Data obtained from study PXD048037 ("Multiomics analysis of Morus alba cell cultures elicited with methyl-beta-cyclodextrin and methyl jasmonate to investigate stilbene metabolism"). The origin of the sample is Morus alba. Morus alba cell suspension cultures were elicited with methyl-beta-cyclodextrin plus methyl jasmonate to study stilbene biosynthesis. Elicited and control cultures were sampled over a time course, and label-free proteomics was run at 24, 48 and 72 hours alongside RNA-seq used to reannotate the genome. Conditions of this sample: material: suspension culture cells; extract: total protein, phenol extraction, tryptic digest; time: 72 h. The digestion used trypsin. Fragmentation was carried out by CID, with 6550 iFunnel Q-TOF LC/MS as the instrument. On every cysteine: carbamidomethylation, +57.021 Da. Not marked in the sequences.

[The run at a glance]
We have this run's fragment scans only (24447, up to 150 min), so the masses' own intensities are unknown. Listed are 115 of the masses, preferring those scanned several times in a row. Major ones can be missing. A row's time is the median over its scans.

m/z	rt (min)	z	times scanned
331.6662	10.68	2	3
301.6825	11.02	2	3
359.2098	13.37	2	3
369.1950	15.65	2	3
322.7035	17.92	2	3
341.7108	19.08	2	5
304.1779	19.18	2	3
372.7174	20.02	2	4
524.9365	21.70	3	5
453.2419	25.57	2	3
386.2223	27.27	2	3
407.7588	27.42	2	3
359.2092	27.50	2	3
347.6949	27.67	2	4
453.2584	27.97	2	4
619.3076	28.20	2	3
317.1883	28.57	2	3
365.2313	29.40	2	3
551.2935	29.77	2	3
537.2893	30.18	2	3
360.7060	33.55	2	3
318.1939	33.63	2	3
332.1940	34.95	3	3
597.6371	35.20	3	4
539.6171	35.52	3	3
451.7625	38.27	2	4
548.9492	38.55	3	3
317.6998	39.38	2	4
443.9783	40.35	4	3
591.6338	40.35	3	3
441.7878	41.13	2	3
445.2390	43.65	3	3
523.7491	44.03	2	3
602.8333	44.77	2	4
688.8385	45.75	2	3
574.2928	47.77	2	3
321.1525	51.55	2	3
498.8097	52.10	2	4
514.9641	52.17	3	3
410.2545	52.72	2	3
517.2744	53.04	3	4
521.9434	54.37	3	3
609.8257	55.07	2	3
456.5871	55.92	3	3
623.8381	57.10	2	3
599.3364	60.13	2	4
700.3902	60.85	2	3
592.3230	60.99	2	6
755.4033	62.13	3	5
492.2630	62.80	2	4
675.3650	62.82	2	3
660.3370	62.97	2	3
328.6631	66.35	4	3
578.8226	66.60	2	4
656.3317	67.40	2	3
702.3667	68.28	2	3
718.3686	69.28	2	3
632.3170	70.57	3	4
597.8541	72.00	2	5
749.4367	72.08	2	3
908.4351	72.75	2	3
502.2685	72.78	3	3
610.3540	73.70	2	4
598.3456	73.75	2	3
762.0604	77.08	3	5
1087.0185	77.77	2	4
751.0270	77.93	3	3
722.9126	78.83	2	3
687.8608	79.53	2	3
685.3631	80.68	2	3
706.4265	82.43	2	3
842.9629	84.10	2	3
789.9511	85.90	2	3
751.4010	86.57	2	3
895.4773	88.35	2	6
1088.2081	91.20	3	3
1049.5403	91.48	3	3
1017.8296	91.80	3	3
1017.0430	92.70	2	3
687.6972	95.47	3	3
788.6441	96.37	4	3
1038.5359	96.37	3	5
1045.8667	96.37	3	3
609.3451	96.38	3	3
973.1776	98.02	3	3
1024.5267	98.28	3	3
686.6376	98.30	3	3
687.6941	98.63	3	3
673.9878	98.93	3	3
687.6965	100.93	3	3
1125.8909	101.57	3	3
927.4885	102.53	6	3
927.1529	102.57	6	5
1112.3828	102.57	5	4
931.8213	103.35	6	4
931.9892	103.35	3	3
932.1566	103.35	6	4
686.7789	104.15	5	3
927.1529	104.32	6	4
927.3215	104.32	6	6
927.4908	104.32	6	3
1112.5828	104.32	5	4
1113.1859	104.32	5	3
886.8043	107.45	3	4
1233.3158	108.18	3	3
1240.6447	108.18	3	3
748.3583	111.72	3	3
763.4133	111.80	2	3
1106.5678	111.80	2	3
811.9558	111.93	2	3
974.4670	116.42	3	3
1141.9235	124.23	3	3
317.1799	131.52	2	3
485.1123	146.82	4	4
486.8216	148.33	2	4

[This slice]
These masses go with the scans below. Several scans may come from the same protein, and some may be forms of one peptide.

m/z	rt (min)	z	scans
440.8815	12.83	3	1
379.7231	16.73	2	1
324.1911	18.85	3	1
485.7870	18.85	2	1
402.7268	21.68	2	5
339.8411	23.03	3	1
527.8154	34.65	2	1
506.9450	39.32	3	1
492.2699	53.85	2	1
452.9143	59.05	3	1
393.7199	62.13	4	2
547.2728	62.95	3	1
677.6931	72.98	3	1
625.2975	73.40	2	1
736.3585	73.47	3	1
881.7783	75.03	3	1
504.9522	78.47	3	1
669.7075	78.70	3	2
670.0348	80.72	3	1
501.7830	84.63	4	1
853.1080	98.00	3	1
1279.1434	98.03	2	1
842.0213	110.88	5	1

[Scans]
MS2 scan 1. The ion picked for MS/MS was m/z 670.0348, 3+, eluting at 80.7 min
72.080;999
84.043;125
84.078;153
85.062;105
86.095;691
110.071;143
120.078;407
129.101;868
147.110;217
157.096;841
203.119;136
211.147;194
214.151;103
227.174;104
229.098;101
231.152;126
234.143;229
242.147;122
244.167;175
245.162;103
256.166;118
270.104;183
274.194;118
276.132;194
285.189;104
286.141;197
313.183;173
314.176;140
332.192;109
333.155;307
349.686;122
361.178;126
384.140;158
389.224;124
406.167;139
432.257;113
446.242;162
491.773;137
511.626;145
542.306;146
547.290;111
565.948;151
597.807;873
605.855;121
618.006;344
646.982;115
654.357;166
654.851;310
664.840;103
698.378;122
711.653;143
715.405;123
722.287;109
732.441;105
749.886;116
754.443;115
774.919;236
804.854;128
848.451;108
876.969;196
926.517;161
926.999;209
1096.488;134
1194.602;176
Annotation: 147.110 = y1, 234.143 = y2, 698.378 = y6, 491.773 = y9++, 1194.602 = y11, 597.807 = y11++, 654.357 = y12++, 774.919 = y14++, 848.451 = y15++, 876.969 = y16++, 926.517 = y17++, 157.096 = b2, 256.166 = b3, 313.183 = b4, 129.101 = a2, 285.189 = a4, 227.174 = internal LL, 242.147 = internal QL, 276.132 = internal FQ, 333.155 = internal GFQ, 72.080 = imm. V, 84.043 = imm. Q-NH3, 86.095 = imm. L/I, 110.071 = imm. H, 120.078 = imm. F
Top hit: GVVGFQLLPN[+0.9840]GNIVLHDSK (confidence 90%); GVVGFQLLPNGN[+0.9840]IVLHDSK (confidence 5%)
These differ only in where the modification sits.
Protein: Epidermis-specific secreted glycoprotein EP1 (L484_018658, W9S9U6, Morus notabilis)

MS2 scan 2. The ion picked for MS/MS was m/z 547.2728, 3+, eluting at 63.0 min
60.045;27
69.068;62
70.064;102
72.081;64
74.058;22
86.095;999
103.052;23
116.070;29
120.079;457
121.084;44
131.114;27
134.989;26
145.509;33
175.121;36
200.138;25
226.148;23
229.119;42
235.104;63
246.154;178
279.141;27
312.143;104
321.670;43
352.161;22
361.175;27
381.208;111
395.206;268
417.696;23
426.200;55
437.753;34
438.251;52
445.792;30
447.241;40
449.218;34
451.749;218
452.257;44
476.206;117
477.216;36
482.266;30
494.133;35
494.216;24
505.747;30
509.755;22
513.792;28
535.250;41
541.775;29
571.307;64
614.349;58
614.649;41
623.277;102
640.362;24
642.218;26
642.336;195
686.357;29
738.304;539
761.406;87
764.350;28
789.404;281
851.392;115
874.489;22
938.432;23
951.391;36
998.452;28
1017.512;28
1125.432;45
Annotation: 175.121 = y1, 246.154 = y2, 476.206 = y4, 623.277 = y5, 312.143 = y5++, 738.304 = y6, 851.392 = y7, 426.200 = y7++, 998.452 = y8, 535.250 = y9++, 571.307 = b5, 642.336 = b6, 321.670 = b6++, 789.404 = b7, 395.206 = b7++, 451.749 = b8++, 1017.512 = b9, 761.406 = a7, 229.119 = internal ID, 70.064 = imm. P, 86.095 = imm. L/I, 120.079 = imm. F, 121.084 = imm. F isotope
Top hit: RPPGYAFIDFDDAR (confidence 90%)
Protein: Serine/arginine-rich splicing factor 7 (L484_019856, W9SK82, Morus notabilis)

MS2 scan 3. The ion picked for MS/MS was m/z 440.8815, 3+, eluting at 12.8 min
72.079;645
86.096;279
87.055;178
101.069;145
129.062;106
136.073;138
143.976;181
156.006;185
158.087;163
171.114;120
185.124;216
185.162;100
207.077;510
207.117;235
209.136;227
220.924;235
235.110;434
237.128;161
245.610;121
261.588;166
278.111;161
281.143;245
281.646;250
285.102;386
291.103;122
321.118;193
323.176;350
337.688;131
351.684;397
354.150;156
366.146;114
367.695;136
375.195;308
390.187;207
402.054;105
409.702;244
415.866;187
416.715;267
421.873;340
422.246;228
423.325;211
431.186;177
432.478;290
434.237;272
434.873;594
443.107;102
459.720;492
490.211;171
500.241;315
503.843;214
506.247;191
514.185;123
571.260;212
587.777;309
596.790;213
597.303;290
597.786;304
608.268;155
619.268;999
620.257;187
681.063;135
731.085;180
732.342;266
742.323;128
Annotation: nothing assigned
Top hit: not identified

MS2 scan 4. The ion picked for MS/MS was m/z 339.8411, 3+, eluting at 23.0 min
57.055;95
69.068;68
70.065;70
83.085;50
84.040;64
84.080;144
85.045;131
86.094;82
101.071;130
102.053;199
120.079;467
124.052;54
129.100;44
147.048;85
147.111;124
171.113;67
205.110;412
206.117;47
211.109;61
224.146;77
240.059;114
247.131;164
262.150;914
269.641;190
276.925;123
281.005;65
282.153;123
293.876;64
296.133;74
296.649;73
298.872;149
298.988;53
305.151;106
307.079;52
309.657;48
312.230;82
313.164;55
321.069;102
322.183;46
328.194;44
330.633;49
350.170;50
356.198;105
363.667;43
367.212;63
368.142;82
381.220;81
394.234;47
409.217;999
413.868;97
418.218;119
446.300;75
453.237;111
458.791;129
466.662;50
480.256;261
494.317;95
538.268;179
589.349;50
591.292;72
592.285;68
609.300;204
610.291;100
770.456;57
Annotation: 262.150 = y2, 480.256 = y4, 296.133 = b3, 409.217 = b4, 205.110 = b4++, 538.268 = b5, 609.300 = b6, 305.151 = b6++, 591.292 = b6-H2O, 381.220 = a4, 86.094 = imm. L/I, 102.053 = imm. E, 120.079 = imm. F
Top hit: SHAIEAFSR (confidence 90%)
Protein: CCT-beta (L484_011662, W9S424, Morus notabilis)

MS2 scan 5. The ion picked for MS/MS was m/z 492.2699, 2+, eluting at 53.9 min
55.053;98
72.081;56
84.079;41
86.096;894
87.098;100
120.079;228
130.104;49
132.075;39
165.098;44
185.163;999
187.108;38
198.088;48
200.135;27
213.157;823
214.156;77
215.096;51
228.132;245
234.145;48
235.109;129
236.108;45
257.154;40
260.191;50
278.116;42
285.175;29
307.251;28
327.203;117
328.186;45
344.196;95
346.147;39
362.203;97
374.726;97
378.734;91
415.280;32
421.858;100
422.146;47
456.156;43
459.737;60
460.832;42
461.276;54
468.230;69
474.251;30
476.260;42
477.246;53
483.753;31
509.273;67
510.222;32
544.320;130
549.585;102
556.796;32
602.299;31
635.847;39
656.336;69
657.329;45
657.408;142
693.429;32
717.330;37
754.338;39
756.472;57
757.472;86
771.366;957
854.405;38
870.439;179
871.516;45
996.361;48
Annotation: 234.145 = y2, 362.203 = y3, 509.273 = y4, 656.336 = y5, 771.366 = y6, 870.439 = y7, 213.157 = b2, 328.186 = b3, 344.196 = y3-H2O, 754.338 = y6-NH3, 185.163 = a2, 483.753 = prec-NH3++, 72.081 = imm. V, 86.096 = imm. L/I, 120.079 = imm. F, 87.098 = imm. L/I isotope
Top hit: IVDFFQSK (confidence 90%)
Protein: Chalcone-flavonone isomerase family protein (CHI3, A0A0M4KLL4, Morus alba)
Probable second peptide in the scan: LNVLGNVVR [z=2] - 228.132 = b2, 327.203 = b3, 544.320 = y5, 657.408 = y6, 756.472 = y7

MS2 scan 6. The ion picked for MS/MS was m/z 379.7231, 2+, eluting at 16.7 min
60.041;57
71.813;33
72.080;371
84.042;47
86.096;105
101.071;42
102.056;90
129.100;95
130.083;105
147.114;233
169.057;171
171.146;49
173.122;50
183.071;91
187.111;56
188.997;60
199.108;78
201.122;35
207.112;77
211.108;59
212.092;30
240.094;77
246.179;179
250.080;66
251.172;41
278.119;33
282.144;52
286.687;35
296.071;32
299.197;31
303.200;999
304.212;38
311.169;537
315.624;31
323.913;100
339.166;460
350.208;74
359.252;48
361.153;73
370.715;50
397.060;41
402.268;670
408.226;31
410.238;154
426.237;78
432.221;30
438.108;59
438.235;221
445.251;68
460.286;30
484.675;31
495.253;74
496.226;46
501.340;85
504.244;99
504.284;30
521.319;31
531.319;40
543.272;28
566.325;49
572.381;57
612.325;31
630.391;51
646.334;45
Annotation: 147.114 = y1, 246.179 = y2, 303.200 = y3, 402.268 = y4, 501.340 = y5, 251.172 = y5++, 572.381 = y6, 286.687 = y6++, 612.325 = b7, 129.100 = y1-H2O, 130.083 = y1-NH3, 169.057 = b2-H2O, 240.094 = b3-H2O, 339.166 = b4-H2O, 438.235 = b5-H2O, 495.253 = b6-H2O, 102.056 = a1, 370.715 = prec-H2O++, 72.080 = imm. V, 84.042 = imm. E-H2O
Top hit: EGAVVGVK (confidence 99%)
Protein: Cysteine proteinase RD21a (L484_008884, W9RJD1, Morus notabilis)

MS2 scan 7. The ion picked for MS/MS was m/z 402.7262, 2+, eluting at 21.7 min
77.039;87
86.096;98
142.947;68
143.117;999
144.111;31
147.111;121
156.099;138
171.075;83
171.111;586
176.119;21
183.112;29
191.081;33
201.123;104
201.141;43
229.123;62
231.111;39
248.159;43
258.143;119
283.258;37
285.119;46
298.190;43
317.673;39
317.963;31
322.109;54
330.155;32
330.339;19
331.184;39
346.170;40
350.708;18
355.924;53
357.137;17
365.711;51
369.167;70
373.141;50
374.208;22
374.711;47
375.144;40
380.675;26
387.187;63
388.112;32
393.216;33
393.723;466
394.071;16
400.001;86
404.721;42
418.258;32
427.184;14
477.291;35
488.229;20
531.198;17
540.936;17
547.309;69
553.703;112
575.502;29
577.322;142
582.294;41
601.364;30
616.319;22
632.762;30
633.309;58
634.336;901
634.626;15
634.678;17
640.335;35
Annotation: 147.111 = y1, 418.258 = y4, 547.309 = y5, 634.336 = y6, 317.673 = y6++, 171.111 = b2, 258.143 = b3, 387.187 = b4, 488.229 = b5, 201.123 = y4-NH3++, 616.319 = y6-H2O, 369.167 = b4-H2O, 640.335 = b7-H2O, 143.117 = a2, 393.723 = prec-H2O++, 86.096 = imm. L/I
Top hit: LGSETLGK (confidence 80%)
Protein: Putative disease resistance protein RGA4 (L484_023797, W9R509, Morus notabilis), if the peptide is right

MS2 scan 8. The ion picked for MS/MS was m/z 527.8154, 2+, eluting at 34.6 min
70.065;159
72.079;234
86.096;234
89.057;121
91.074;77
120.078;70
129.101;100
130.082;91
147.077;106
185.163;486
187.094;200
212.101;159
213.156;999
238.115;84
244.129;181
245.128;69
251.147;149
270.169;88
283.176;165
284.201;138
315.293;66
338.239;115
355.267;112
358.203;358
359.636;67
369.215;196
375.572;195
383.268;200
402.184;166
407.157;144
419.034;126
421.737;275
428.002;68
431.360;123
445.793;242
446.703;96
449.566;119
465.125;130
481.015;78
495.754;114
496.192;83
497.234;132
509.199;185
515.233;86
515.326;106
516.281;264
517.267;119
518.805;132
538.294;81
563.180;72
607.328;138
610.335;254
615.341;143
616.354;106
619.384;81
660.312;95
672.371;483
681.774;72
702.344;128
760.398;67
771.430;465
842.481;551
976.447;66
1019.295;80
Annotation: 358.203 = y3, 516.281 = y5, 615.341 = y6, 672.371 = y7, 771.430 = y8, 842.481 = y9, 421.737 = y9++, 213.156 = b2, 284.201 = b3, 383.268 = b4, 129.101 = y1-H2O, 244.129 = y2-NH3, 185.163 = a2, 518.805 = prec-H2O++, 212.101 = internal PN, 70.065 = imm. P, 72.079 = imm. V, 86.096 = imm. L/I
Top hit: LVAVGVGTPNK (confidence 99%)
Protein: Thioredoxin-like protein AAED1 (L484_012993, W9SJU5, Morus notabilis)

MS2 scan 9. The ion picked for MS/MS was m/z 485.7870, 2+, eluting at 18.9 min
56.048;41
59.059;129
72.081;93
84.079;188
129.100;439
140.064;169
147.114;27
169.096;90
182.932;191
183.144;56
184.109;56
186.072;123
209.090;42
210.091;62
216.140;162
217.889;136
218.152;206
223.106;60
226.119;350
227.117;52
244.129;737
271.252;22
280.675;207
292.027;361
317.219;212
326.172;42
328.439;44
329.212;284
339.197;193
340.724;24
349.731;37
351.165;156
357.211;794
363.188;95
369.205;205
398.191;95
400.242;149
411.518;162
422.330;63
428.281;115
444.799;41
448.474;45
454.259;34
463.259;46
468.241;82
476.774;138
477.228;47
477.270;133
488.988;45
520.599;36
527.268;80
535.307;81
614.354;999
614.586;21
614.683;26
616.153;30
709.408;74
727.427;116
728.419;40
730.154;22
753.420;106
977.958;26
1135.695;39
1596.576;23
Annotation: 147.114 = y1, 218.152 = y2, 317.219 = y3, 614.354 = y6, 727.427 = y7, 244.129 = b2, 357.211 = b3, 454.259 = b4, 753.420 = b7, 226.119 = b2-H2O, 339.197 = b3-H2O, 329.212 = a3, 476.774 = prec-H2O++, 477.270 = prec-NH3++, 169.096 = internal PA, 72.081 = imm. V
Top hit: DKIPAEVAK (confidence 90%)
Protein: Heat shock 70 kDa protein, mitochondrial (L484_014800, W9SKK5, Morus notabilis)

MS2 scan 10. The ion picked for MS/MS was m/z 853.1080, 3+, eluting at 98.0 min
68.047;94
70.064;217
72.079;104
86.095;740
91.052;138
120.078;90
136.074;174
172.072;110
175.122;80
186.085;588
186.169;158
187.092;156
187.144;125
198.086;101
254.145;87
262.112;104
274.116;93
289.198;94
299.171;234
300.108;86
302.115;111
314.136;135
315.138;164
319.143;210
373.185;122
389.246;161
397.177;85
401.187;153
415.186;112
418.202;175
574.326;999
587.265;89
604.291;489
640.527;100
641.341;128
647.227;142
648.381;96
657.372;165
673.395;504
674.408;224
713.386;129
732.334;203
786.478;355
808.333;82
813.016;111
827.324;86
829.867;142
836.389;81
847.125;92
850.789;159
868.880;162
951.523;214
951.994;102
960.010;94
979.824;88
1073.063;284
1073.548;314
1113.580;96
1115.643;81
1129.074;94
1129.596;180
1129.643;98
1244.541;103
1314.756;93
Annotation: 175.122 = y1, 389.246 = y3, 574.326 = y5, 673.395 = y6, 786.478 = y7, 1115.643 = y10, 657.372 = y12++, 172.072 = b2, 319.143 = b3, 418.202 = b4, 604.291 = b5, 732.334 = b6, 1244.541 = b10, 648.381 = y12-H2O++, 302.115 = b3-NH3, 401.187 = b4-NH3, 587.265 = b5-NH3, 186.085 = internal GQ, 314.136 = internal PTD, 70.064 = imm. P, 72.079 = imm. V, 86.095 = imm. L/I, 120.078 = imm. F, 136.074 = imm. Y
Top hit: GNFVWQSFDYPTDTLLVGQTLR (confidence 90%)
Protein: a variant or close relative of Epidermis-specific secreted glycoprotein EP1 (L484_018658, W9S9U6, Morus notabilis)

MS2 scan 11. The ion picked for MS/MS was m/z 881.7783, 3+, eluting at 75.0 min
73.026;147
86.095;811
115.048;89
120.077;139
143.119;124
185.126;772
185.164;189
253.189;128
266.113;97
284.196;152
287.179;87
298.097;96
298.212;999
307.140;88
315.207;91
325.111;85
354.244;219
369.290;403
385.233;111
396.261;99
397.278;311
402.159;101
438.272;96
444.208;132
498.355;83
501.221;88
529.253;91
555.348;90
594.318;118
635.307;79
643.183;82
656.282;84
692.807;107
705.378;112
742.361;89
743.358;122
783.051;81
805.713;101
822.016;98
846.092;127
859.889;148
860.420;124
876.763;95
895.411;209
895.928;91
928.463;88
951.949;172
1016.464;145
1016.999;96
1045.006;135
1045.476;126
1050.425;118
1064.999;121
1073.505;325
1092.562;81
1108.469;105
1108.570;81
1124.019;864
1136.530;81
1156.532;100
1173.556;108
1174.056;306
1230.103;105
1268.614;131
Annotation: 307.140 = y2, 444.208 = y3, 501.221 = y4, 1268.614 = y11, 859.889 = y15++, 895.411 = y16++, 951.949 = y17++, 1045.006 = y19++, 1073.505 = y20++, 1124.019 = y21++, 1173.556 = y22++, 1230.103 = y23++, 185.126 = b2, 298.212 = b3, 397.278 = b4, 555.348 = b6, 1064.999 = y20-NH3++, 115.048 = internal GG, 284.196 = internal ALV, 298.097 = internal HC, 86.095 = imm. L/I
Top hit: LALVTGGEIASTFDNPESVKLGHCK (confidence 90%)
Protein: CCT-beta (L484_011662, W9S424, Morus notabilis)

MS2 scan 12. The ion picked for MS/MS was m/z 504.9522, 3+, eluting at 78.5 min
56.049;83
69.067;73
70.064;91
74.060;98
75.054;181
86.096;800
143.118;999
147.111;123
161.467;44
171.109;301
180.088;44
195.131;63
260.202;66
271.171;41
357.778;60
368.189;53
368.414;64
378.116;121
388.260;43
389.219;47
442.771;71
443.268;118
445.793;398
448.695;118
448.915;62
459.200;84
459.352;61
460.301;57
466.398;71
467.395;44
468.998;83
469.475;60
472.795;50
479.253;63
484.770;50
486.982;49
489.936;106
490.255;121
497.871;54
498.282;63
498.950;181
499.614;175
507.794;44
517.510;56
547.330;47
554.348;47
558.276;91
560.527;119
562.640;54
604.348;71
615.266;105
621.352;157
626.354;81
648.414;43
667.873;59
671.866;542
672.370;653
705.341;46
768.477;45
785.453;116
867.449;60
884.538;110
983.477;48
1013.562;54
Annotation: 147.111 = y1, 74.060 = y1++, 260.202 = y2, 388.260 = y3, 648.414 = y5, 785.453 = y6, 884.538 = y7, 442.771 = y7++, 1013.562 = y8, 621.352 = y10++, 671.866 = y11++, 171.109 = b2, 498.282 = y8-H2O++, 143.118 = a2, 498.950 = prec-H2O+++, 389.219 = internal FLQ, 86.096 = imm. L/I, 672.370 = y11++ isotope
Top hit: GITDIEVHFLQIK (confidence 99%)
Protein: Chalcone-flavonone isomerase family protein (CHI3, A0A0M4KLL4, Morus alba)

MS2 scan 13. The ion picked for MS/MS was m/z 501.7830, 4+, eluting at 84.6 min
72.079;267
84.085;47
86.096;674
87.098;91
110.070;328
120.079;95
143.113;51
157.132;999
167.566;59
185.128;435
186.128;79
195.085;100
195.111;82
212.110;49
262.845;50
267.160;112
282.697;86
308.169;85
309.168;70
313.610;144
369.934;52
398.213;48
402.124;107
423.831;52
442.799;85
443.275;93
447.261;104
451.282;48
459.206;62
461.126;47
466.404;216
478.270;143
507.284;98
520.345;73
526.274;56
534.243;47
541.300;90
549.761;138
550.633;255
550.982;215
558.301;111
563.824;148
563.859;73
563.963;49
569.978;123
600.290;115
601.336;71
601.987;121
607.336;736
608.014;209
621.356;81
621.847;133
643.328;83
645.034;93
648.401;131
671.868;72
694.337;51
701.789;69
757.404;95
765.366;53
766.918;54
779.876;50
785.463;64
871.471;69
Against scan 12, this peptide measures about 491.27 Da heavier. Recurring here: scan 12's y5, y6, y10++ and y11++.
Annotation: 648.401 = y5, 785.463 = y6, 507.284 = y8++, 563.824 = y9++, 621.356 = y10++, 671.868 = y11++, 550.633 = y14+++, 607.336 = y16+++, 645.034 = y17+++, 185.128 = b2, 601.336 = b12-H2O++, 157.132 = a2, 195.085 = internal GH, 308.169 = internal LGH, 398.213 = internal HFL, 459.206 = internal TDIE, 526.274 = internal HFLQ, 72.079 = imm. V, 86.096 = imm. L/I, 110.070 = imm. H, 120.079 = imm. F, 87.098 = imm. L/I isotope
Top hit: ALLGHGITDIEVHFLQIK (confidence 90%)
Protein: Chalcone-flavonone isomerase family protein (CHI3, A0A0M4KLL4, Morus alba)

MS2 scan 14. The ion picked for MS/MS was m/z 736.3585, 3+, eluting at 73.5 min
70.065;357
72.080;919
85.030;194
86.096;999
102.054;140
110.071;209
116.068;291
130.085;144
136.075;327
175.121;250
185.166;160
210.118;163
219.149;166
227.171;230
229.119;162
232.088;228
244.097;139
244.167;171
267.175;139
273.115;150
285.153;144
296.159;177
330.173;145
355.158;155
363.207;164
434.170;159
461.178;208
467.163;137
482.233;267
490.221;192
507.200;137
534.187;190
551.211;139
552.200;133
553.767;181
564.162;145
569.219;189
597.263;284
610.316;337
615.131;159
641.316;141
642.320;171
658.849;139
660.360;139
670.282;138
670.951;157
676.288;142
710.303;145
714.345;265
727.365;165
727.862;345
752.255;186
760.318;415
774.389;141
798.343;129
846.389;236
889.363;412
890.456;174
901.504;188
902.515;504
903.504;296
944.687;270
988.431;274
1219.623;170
Annotation: 175.121 = y1, 482.233 = y4, 597.263 = y5, 760.318 = y6, 889.363 = y7, 988.431 = y8, 490.221 = b4, 676.288 = b6, 846.389 = b8, 1219.623 = b11, 219.149 = a2, 70.065 = imm. P, 72.080 = imm. V, 86.096 = imm. L/I, 102.054 = imm. E, 136.075 = imm. Y
Top hit: FVNEGELGPYIVEYDGSYR (confidence 90%)
Protein: Epidermis-specific secreted glycoprotein EP1 (L484_018658, W9S9U6, Morus notabilis)

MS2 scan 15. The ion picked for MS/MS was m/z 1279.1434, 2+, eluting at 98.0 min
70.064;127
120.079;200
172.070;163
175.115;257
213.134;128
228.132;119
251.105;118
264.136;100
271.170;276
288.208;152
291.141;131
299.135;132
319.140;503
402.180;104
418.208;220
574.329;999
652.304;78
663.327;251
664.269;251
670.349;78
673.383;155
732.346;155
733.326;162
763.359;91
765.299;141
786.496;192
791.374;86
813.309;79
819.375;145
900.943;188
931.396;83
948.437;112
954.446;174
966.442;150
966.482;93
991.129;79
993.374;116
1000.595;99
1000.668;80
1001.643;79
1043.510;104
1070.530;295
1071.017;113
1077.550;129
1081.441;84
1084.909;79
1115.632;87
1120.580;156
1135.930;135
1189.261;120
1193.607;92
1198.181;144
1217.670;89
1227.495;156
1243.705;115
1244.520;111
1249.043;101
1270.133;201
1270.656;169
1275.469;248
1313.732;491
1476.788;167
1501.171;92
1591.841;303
Same neutral mass as scan 10, at another charge and at about the same time. Shared peaks include scan 10's b2, b3, b4, b6, b10, y5, y7 and y10.
Annotation: 288.208 = y2, 574.329 = y5, 786.496 = y7, 1000.595 = y9, 1115.632 = y10, 1313.732 = y12, 1476.788 = y13, 1591.841 = y14, 1070.530 = y18++, 1193.607 = y20++, 172.070 = b2, 319.140 = b3, 418.208 = b4, 732.346 = b6, 819.375 = b7, 966.442 = b8, 1244.520 = b10, 948.437 = b8-H2O, 1227.495 = b10-NH3, 291.141 = a3, 1270.133 = prec-H2O++, 70.064 = imm. P, 120.079 = imm. F
Top hit: GNFVWQSFDYPTDTLLVGQTLR (confidence 99%)
Protein: a variant or close relative of Epidermis-specific secreted glycoprotein EP1 (L484_018658, W9S9U6, Morus notabilis)

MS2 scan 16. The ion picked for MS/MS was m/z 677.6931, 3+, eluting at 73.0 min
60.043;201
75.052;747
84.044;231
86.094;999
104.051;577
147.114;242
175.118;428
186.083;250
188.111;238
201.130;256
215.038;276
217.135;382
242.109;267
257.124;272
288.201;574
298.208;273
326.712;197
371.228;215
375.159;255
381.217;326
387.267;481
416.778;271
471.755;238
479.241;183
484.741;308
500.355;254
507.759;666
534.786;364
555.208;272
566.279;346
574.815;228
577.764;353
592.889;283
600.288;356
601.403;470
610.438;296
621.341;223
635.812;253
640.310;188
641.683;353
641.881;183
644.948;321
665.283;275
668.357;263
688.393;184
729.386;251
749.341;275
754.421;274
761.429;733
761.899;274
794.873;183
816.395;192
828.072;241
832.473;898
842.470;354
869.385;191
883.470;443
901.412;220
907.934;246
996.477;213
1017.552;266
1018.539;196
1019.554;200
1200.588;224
Annotation: 175.118 = y1, 288.201 = y2, 387.267 = y3, 500.355 = y4, 601.403 = y5, 761.429 = y6, 381.217 = y6++, 832.473 = y7, 1017.552 = y9, 754.421 = b7, 883.470 = b8, 507.759 = b9++, 600.288 = b11++, 635.812 = b12++, 471.755 = y8-H2O++, 566.279 = y10-NH3++, 257.124 = internal GQA, 60.043 = imm. S, 84.044 = imm. E-H2O, 86.094 = imm. L/I, 104.051 = imm. M
Top hit: LIHFSGVEMGQACTIVLR (confidence 99%)
Protein: CCT-beta (L484_011662, W9S424, Morus notabilis)

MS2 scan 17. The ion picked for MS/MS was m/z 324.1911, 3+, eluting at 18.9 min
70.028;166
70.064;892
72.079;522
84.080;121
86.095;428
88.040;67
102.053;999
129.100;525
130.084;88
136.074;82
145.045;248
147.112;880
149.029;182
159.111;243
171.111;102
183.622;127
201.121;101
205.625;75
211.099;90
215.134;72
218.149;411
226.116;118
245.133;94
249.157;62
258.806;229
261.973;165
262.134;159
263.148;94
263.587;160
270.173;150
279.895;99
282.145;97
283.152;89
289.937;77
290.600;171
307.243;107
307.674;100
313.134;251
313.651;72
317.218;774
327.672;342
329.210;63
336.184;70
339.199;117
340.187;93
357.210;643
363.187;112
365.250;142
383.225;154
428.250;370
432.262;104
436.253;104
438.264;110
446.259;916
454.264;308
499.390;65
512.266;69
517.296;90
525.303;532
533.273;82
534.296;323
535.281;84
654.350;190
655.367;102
Same neutral mass as scan 9, in a different charge state and at about the same time. Recurring here: scan 9's b3, b4, y1, y2 and y3.
Annotation: 147.112 = y1, 218.149 = y2, 317.218 = y3, 159.111 = y3++, 446.259 = y4, 517.296 = y5, 307.674 = y6++, 357.210 = b3, 454.264 = b4, 525.303 = b5, 654.350 = b6, 327.672 = b6++, 129.100 = y1-H2O, 130.084 = y1-NH3, 201.121 = y2-NH3, 428.250 = y4-H2O, 226.116 = b2-H2O, 339.199 = b3-H2O, 340.187 = b3-NH3, 436.253 = b4-H2O, 88.040 = a1, 171.111 = internal VA, 70.064 = imm. P, 72.079 = imm. V, 84.080 = imm. K-NH3, 86.095 = imm. L/I
Top hit: DKIPAEVAK (confidence 99%)
Protein: Heat shock 70 kDa protein, mitochondrial (L484_014800, W9SKK5, Morus notabilis)

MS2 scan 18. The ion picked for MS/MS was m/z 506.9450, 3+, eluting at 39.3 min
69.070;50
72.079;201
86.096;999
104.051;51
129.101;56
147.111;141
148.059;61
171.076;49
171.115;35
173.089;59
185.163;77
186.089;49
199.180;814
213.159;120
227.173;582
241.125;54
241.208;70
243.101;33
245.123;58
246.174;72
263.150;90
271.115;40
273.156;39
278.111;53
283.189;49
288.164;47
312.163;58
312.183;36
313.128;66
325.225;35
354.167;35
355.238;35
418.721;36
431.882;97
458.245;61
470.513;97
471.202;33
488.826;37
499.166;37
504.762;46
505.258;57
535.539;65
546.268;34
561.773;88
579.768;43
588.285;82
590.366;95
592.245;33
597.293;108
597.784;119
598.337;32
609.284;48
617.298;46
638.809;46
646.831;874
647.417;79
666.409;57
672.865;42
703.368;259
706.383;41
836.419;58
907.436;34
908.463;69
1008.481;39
Annotation: 147.111 = y1, 836.419 = y7, 418.721 = y7++, 504.762 = y9++, 561.773 = y10++, 597.293 = y11++, 646.831 = y12++, 703.368 = y13++, 227.173 = b2, 129.101 = y1-H2O, 588.285 = y11-H2O++, 199.180 = a2, 185.163 = internal LV-CO, 186.089 = internal AN, 213.159 = internal LV, 72.079 = imm. V, 86.096 = imm. L/I, 104.051 = imm. M
Top hit: ILVANTAMDTDKVK (confidence 99%)
Protein: CCT-beta (L484_011662, W9S424, Morus notabilis)

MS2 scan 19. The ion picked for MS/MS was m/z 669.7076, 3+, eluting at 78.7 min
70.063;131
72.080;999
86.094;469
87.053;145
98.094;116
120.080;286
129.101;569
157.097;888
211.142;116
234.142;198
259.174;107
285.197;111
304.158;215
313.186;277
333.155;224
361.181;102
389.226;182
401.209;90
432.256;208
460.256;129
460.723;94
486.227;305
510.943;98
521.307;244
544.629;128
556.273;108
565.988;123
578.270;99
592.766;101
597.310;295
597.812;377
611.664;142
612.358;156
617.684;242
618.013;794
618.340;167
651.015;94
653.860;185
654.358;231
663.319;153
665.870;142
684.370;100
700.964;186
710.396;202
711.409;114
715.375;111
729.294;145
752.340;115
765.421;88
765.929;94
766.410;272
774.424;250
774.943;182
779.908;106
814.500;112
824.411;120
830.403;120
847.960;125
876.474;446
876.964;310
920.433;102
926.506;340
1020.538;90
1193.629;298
Compared with scan 1, this peptide measures about 0.98 Da lighter. Shared peaks include that scan's b2, b4 and y2. Shifted by that mass, divided by the ion's charge: that scan's y11 to 1193.629, y11++ to 597.310, y12++ to 653.860, y14++ to 774.424, y15++ to 847.960.
Annotation: 234.142 = y2, 486.227 = y4, 1193.629 = y11, 597.310 = y11++, 653.860 = y12++, 710.396 = y13++, 774.424 = y14++, 847.960 = y15++, 876.474 = y16++, 157.097 = b2, 313.186 = b4, 460.256 = b5, 765.421 = y14-H2O++, 765.929 = y14-NH3++, 684.370 = b7-NH3, 129.101 = a2, 432.256 = a5, 211.142 = internal LP, 333.155 = internal GFQ, 70.063 = imm. P, 72.080 = imm. V, 86.094 = imm. L/I, 120.080 = imm. F, 597.812 = y11++ isotope, 654.358 = y12++ isotope
Top hit: GVVGFQLLPNGNIVLHDSK (confidence 99%)
Protein: Epidermis-specific secreted glycoprotein EP1 (L484_018658, W9S9U6, Morus notabilis)

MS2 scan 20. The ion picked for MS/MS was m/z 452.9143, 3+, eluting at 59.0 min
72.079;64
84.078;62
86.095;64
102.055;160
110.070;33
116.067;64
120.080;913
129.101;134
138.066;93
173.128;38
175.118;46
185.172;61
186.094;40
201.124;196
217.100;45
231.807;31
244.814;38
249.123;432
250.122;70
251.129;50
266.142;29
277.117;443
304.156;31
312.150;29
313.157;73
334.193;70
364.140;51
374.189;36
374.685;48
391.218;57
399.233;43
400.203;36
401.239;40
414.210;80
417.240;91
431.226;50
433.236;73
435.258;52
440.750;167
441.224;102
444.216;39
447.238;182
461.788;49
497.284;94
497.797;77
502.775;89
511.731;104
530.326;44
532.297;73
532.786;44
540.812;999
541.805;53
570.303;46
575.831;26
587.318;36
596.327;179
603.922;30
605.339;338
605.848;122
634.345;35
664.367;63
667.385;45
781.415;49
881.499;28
Annotation: 175.118 = y1, 304.156 = y2, 417.240 = y3, 530.326 = y4, 667.385 = y5, 334.193 = y5++, 781.415 = y6, 391.218 = y6++, 440.750 = y7++, 497.284 = y8++, 540.812 = y9++, 605.339 = y10++, 277.117 = b2, 414.210 = b7++, 399.233 = y3-H2O, 532.297 = y9-NH3++, 596.327 = y10-H2O++, 249.123 = a2, 447.238 = prec-NH3+++, 173.128 = internal SL-CO, 201.124 = internal SL, 72.079 = imm. V, 86.095 = imm. L/I, 102.055 = imm. E, 110.070 = imm. H, 120.080 = imm. F
Top hit: FESLVNHLIER (confidence 99%)
Protein: Heat shock 70 kDa protein, mitochondrial (L484_014800, W9SKK5, Morus notabilis)

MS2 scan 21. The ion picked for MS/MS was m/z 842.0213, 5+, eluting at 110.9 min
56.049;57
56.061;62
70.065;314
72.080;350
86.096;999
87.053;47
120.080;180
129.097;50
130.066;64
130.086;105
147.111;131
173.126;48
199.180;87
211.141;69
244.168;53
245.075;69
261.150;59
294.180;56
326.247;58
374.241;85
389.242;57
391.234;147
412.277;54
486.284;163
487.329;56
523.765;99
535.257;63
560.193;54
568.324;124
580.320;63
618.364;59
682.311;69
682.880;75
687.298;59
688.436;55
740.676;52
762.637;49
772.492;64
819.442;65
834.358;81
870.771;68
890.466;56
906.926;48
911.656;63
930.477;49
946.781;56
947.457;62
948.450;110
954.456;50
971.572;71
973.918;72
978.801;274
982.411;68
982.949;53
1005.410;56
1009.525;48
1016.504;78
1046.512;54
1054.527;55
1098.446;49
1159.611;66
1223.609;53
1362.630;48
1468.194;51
Annotation: nothing assigned
Top hit: no peptide assigned

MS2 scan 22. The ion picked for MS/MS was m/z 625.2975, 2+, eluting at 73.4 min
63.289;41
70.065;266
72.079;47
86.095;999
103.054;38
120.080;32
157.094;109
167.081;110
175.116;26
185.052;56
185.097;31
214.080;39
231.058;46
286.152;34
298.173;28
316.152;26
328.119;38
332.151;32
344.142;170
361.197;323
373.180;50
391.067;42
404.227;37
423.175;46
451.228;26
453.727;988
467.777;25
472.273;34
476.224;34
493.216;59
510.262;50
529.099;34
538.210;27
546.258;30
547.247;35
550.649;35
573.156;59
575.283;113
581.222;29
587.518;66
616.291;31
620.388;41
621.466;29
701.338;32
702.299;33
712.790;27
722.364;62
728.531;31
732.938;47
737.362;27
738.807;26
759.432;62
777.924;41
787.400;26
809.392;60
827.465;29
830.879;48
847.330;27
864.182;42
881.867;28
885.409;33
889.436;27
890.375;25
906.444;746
Annotation: 175.116 = y1, 361.197 = y2, 476.224 = y3, 575.283 = y4, 722.364 = y5, 809.392 = y6, 906.444 = y7, 453.727 = y7++, 510.262 = y8++, 231.058 = b2, 344.142 = b3, 889.436 = y7-NH3, 316.152 = a3, 616.291 = prec-H2O++, 298.173 = internal LPS, 546.258 = internal PSFVD, 70.065 = imm. P, 72.079 = imm. V, 86.095 = imm. L/I, 120.080 = imm. F
Top hit: DDLPSFVDWR (confidence 99%)
Protein: Cysteine proteinase RD21a (L484_008884, W9RJD1, Morus notabilis)

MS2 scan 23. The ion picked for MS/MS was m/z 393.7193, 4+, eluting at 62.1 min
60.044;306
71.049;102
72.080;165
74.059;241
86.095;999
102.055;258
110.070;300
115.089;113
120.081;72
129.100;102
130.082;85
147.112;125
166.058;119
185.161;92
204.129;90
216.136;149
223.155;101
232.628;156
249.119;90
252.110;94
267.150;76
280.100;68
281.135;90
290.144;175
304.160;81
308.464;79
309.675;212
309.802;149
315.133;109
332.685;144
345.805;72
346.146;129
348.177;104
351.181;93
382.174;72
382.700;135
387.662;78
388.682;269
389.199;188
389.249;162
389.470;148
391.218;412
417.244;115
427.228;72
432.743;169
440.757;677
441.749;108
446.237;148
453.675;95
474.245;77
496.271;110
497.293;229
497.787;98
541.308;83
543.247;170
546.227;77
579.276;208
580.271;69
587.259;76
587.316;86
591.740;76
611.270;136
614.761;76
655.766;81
Against scan 20, this peptide measures about 215.13 Da heavier. Shared peaks include that scan's y2, y3, y6++, y7++ and y8++.
Annotation: 304.160 = y2, 417.244 = y3, 391.218 = y6++, 440.757 = y7++, 497.293 = y8++, 216.136 = b2, 579.276 = b5, 290.144 = b5++, 348.177 = b9+++, 382.700 = y6-NH3++, 281.135 = b5-H2O++, 60.044 = a1, 252.110 = internal NH, 72.080 = imm. V, 86.095 = imm. L/I, 102.055 = imm. E, 110.070 = imm. H, 120.081 = imm. F
Top hit: SKFESLVNHLIER (confidence 99%)
Protein: Heat shock 70 kDa protein, mitochondrial (L484_014800, W9SKK5, Morus notabilis)

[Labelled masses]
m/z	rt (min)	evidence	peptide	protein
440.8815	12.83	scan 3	no label	-
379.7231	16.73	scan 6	EGAVVGVK	Cysteine proteinase RD21a (W9RJD1)
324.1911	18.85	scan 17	DKIPAEVAK	Heat shock 70 kDa protein, mitochondrial (W9SKK5)
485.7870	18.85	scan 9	DKIPAEVAK	Heat shock 70 kDa protein, mitochondrial (W9SKK5)
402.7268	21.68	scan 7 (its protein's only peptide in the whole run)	LGSETLGK (uncertain)	Putative disease resistance protein RGA4 (W9R509), if the peptide is right (rests on one peptide)
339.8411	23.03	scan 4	SHAIEAFSR	CCT-beta (W9S424)
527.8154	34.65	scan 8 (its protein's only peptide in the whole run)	LVAVGVGTPNK	Thioredoxin-like protein AAED1 (W9SJU5) (rests on one peptide)
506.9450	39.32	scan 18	ILVANTAMDTDKVK	CCT-beta (W9S424)
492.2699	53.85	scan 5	IVDFFQSK	CHI3
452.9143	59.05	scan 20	FESLVNHLIER	Heat shock 70 kDa protein, mitochondrial (W9SKK5)
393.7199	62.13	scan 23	SKFESLVNHLIER	Heat shock 70 kDa protein, mitochondrial (W9SKK5)
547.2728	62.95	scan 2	RPPGYAFIDFDDAR	Serine/arginine-rich splicing factor 7 (W9SK82)
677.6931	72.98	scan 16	LIHFSGVEMGQACTIVLR	CCT-beta (W9S424)
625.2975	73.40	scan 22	DDLPSFVDWR	Cysteine proteinase RD21a (W9RJD1)
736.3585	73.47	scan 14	FVNEGELGPYIVEYDGSYR	Epidermis-specific secreted glycoprotein EP1 (W9S9U6)
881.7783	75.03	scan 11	LALVTGGEIASTFDNPESVKLGHCK	CCT-beta (W9S424)
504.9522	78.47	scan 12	GITDIEVHFLQIK	CHI3
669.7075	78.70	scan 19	GVVGFQLLPNGNIVLHDSK	Epidermis-specific secreted glycoprotein EP1 (W9S9U6)
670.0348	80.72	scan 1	GVVGFQLLPN[+0.9840]GNIVLHDSK (site uncertain)	Epidermis-specific secreted glycoprotein EP1 (W9S9U6)
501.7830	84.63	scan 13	ALLGHGITDIEVHFLQIK	CHI3
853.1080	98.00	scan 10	GNFVWQSFDYPTDTLLVGQTLR	a variant or close relative of Epidermis-specific secreted glycoprotein EP1 (W9S9U6)
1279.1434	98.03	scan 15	GNFVWQSFDYPTDTLLVGQTLR	a variant or close relative of Epidermis-specific secreted glycoprotein EP1 (W9S9U6)
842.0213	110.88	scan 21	no label	-

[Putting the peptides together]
- Scans 1, 10, 14, 15 and 19: 3 peptides of Epidermis-specific secreted glycoprotein EP1 (L484_018658, W9S9U6, Morus notabilis) or of its close relatives.
- Scans 4, 11, 16 and 18: 4 peptides of CCT-beta (L484_011662, W9S424, Morus notabilis). These scans cover residues 292-305, 378-402, 414-431 and 488-496 of its 587 residues.
- Scans 5, 12 and 13: 3 peptides of Chalcone-flavonone isomerase family protein (CHI3, A0A0M4KLL4, Morus alba). These scans cover residues 24-41 and 129-136 of its 208 residues.
- Scans 6 and 22: 2 peptides of Cysteine proteinase RD21a (L484_008884, W9RJD1, Morus notabilis). These scans cover residues 132-141 and 143-150 of its 463 residues.
- Scans 9, 17, 20 and 23: 3 peptides of Heat shock 70 kDa protein, mitochondrial (L484_014800, W9SKK5, Morus notabilis). These scans cover residues 341-353 and 593-601 of its 669 residues.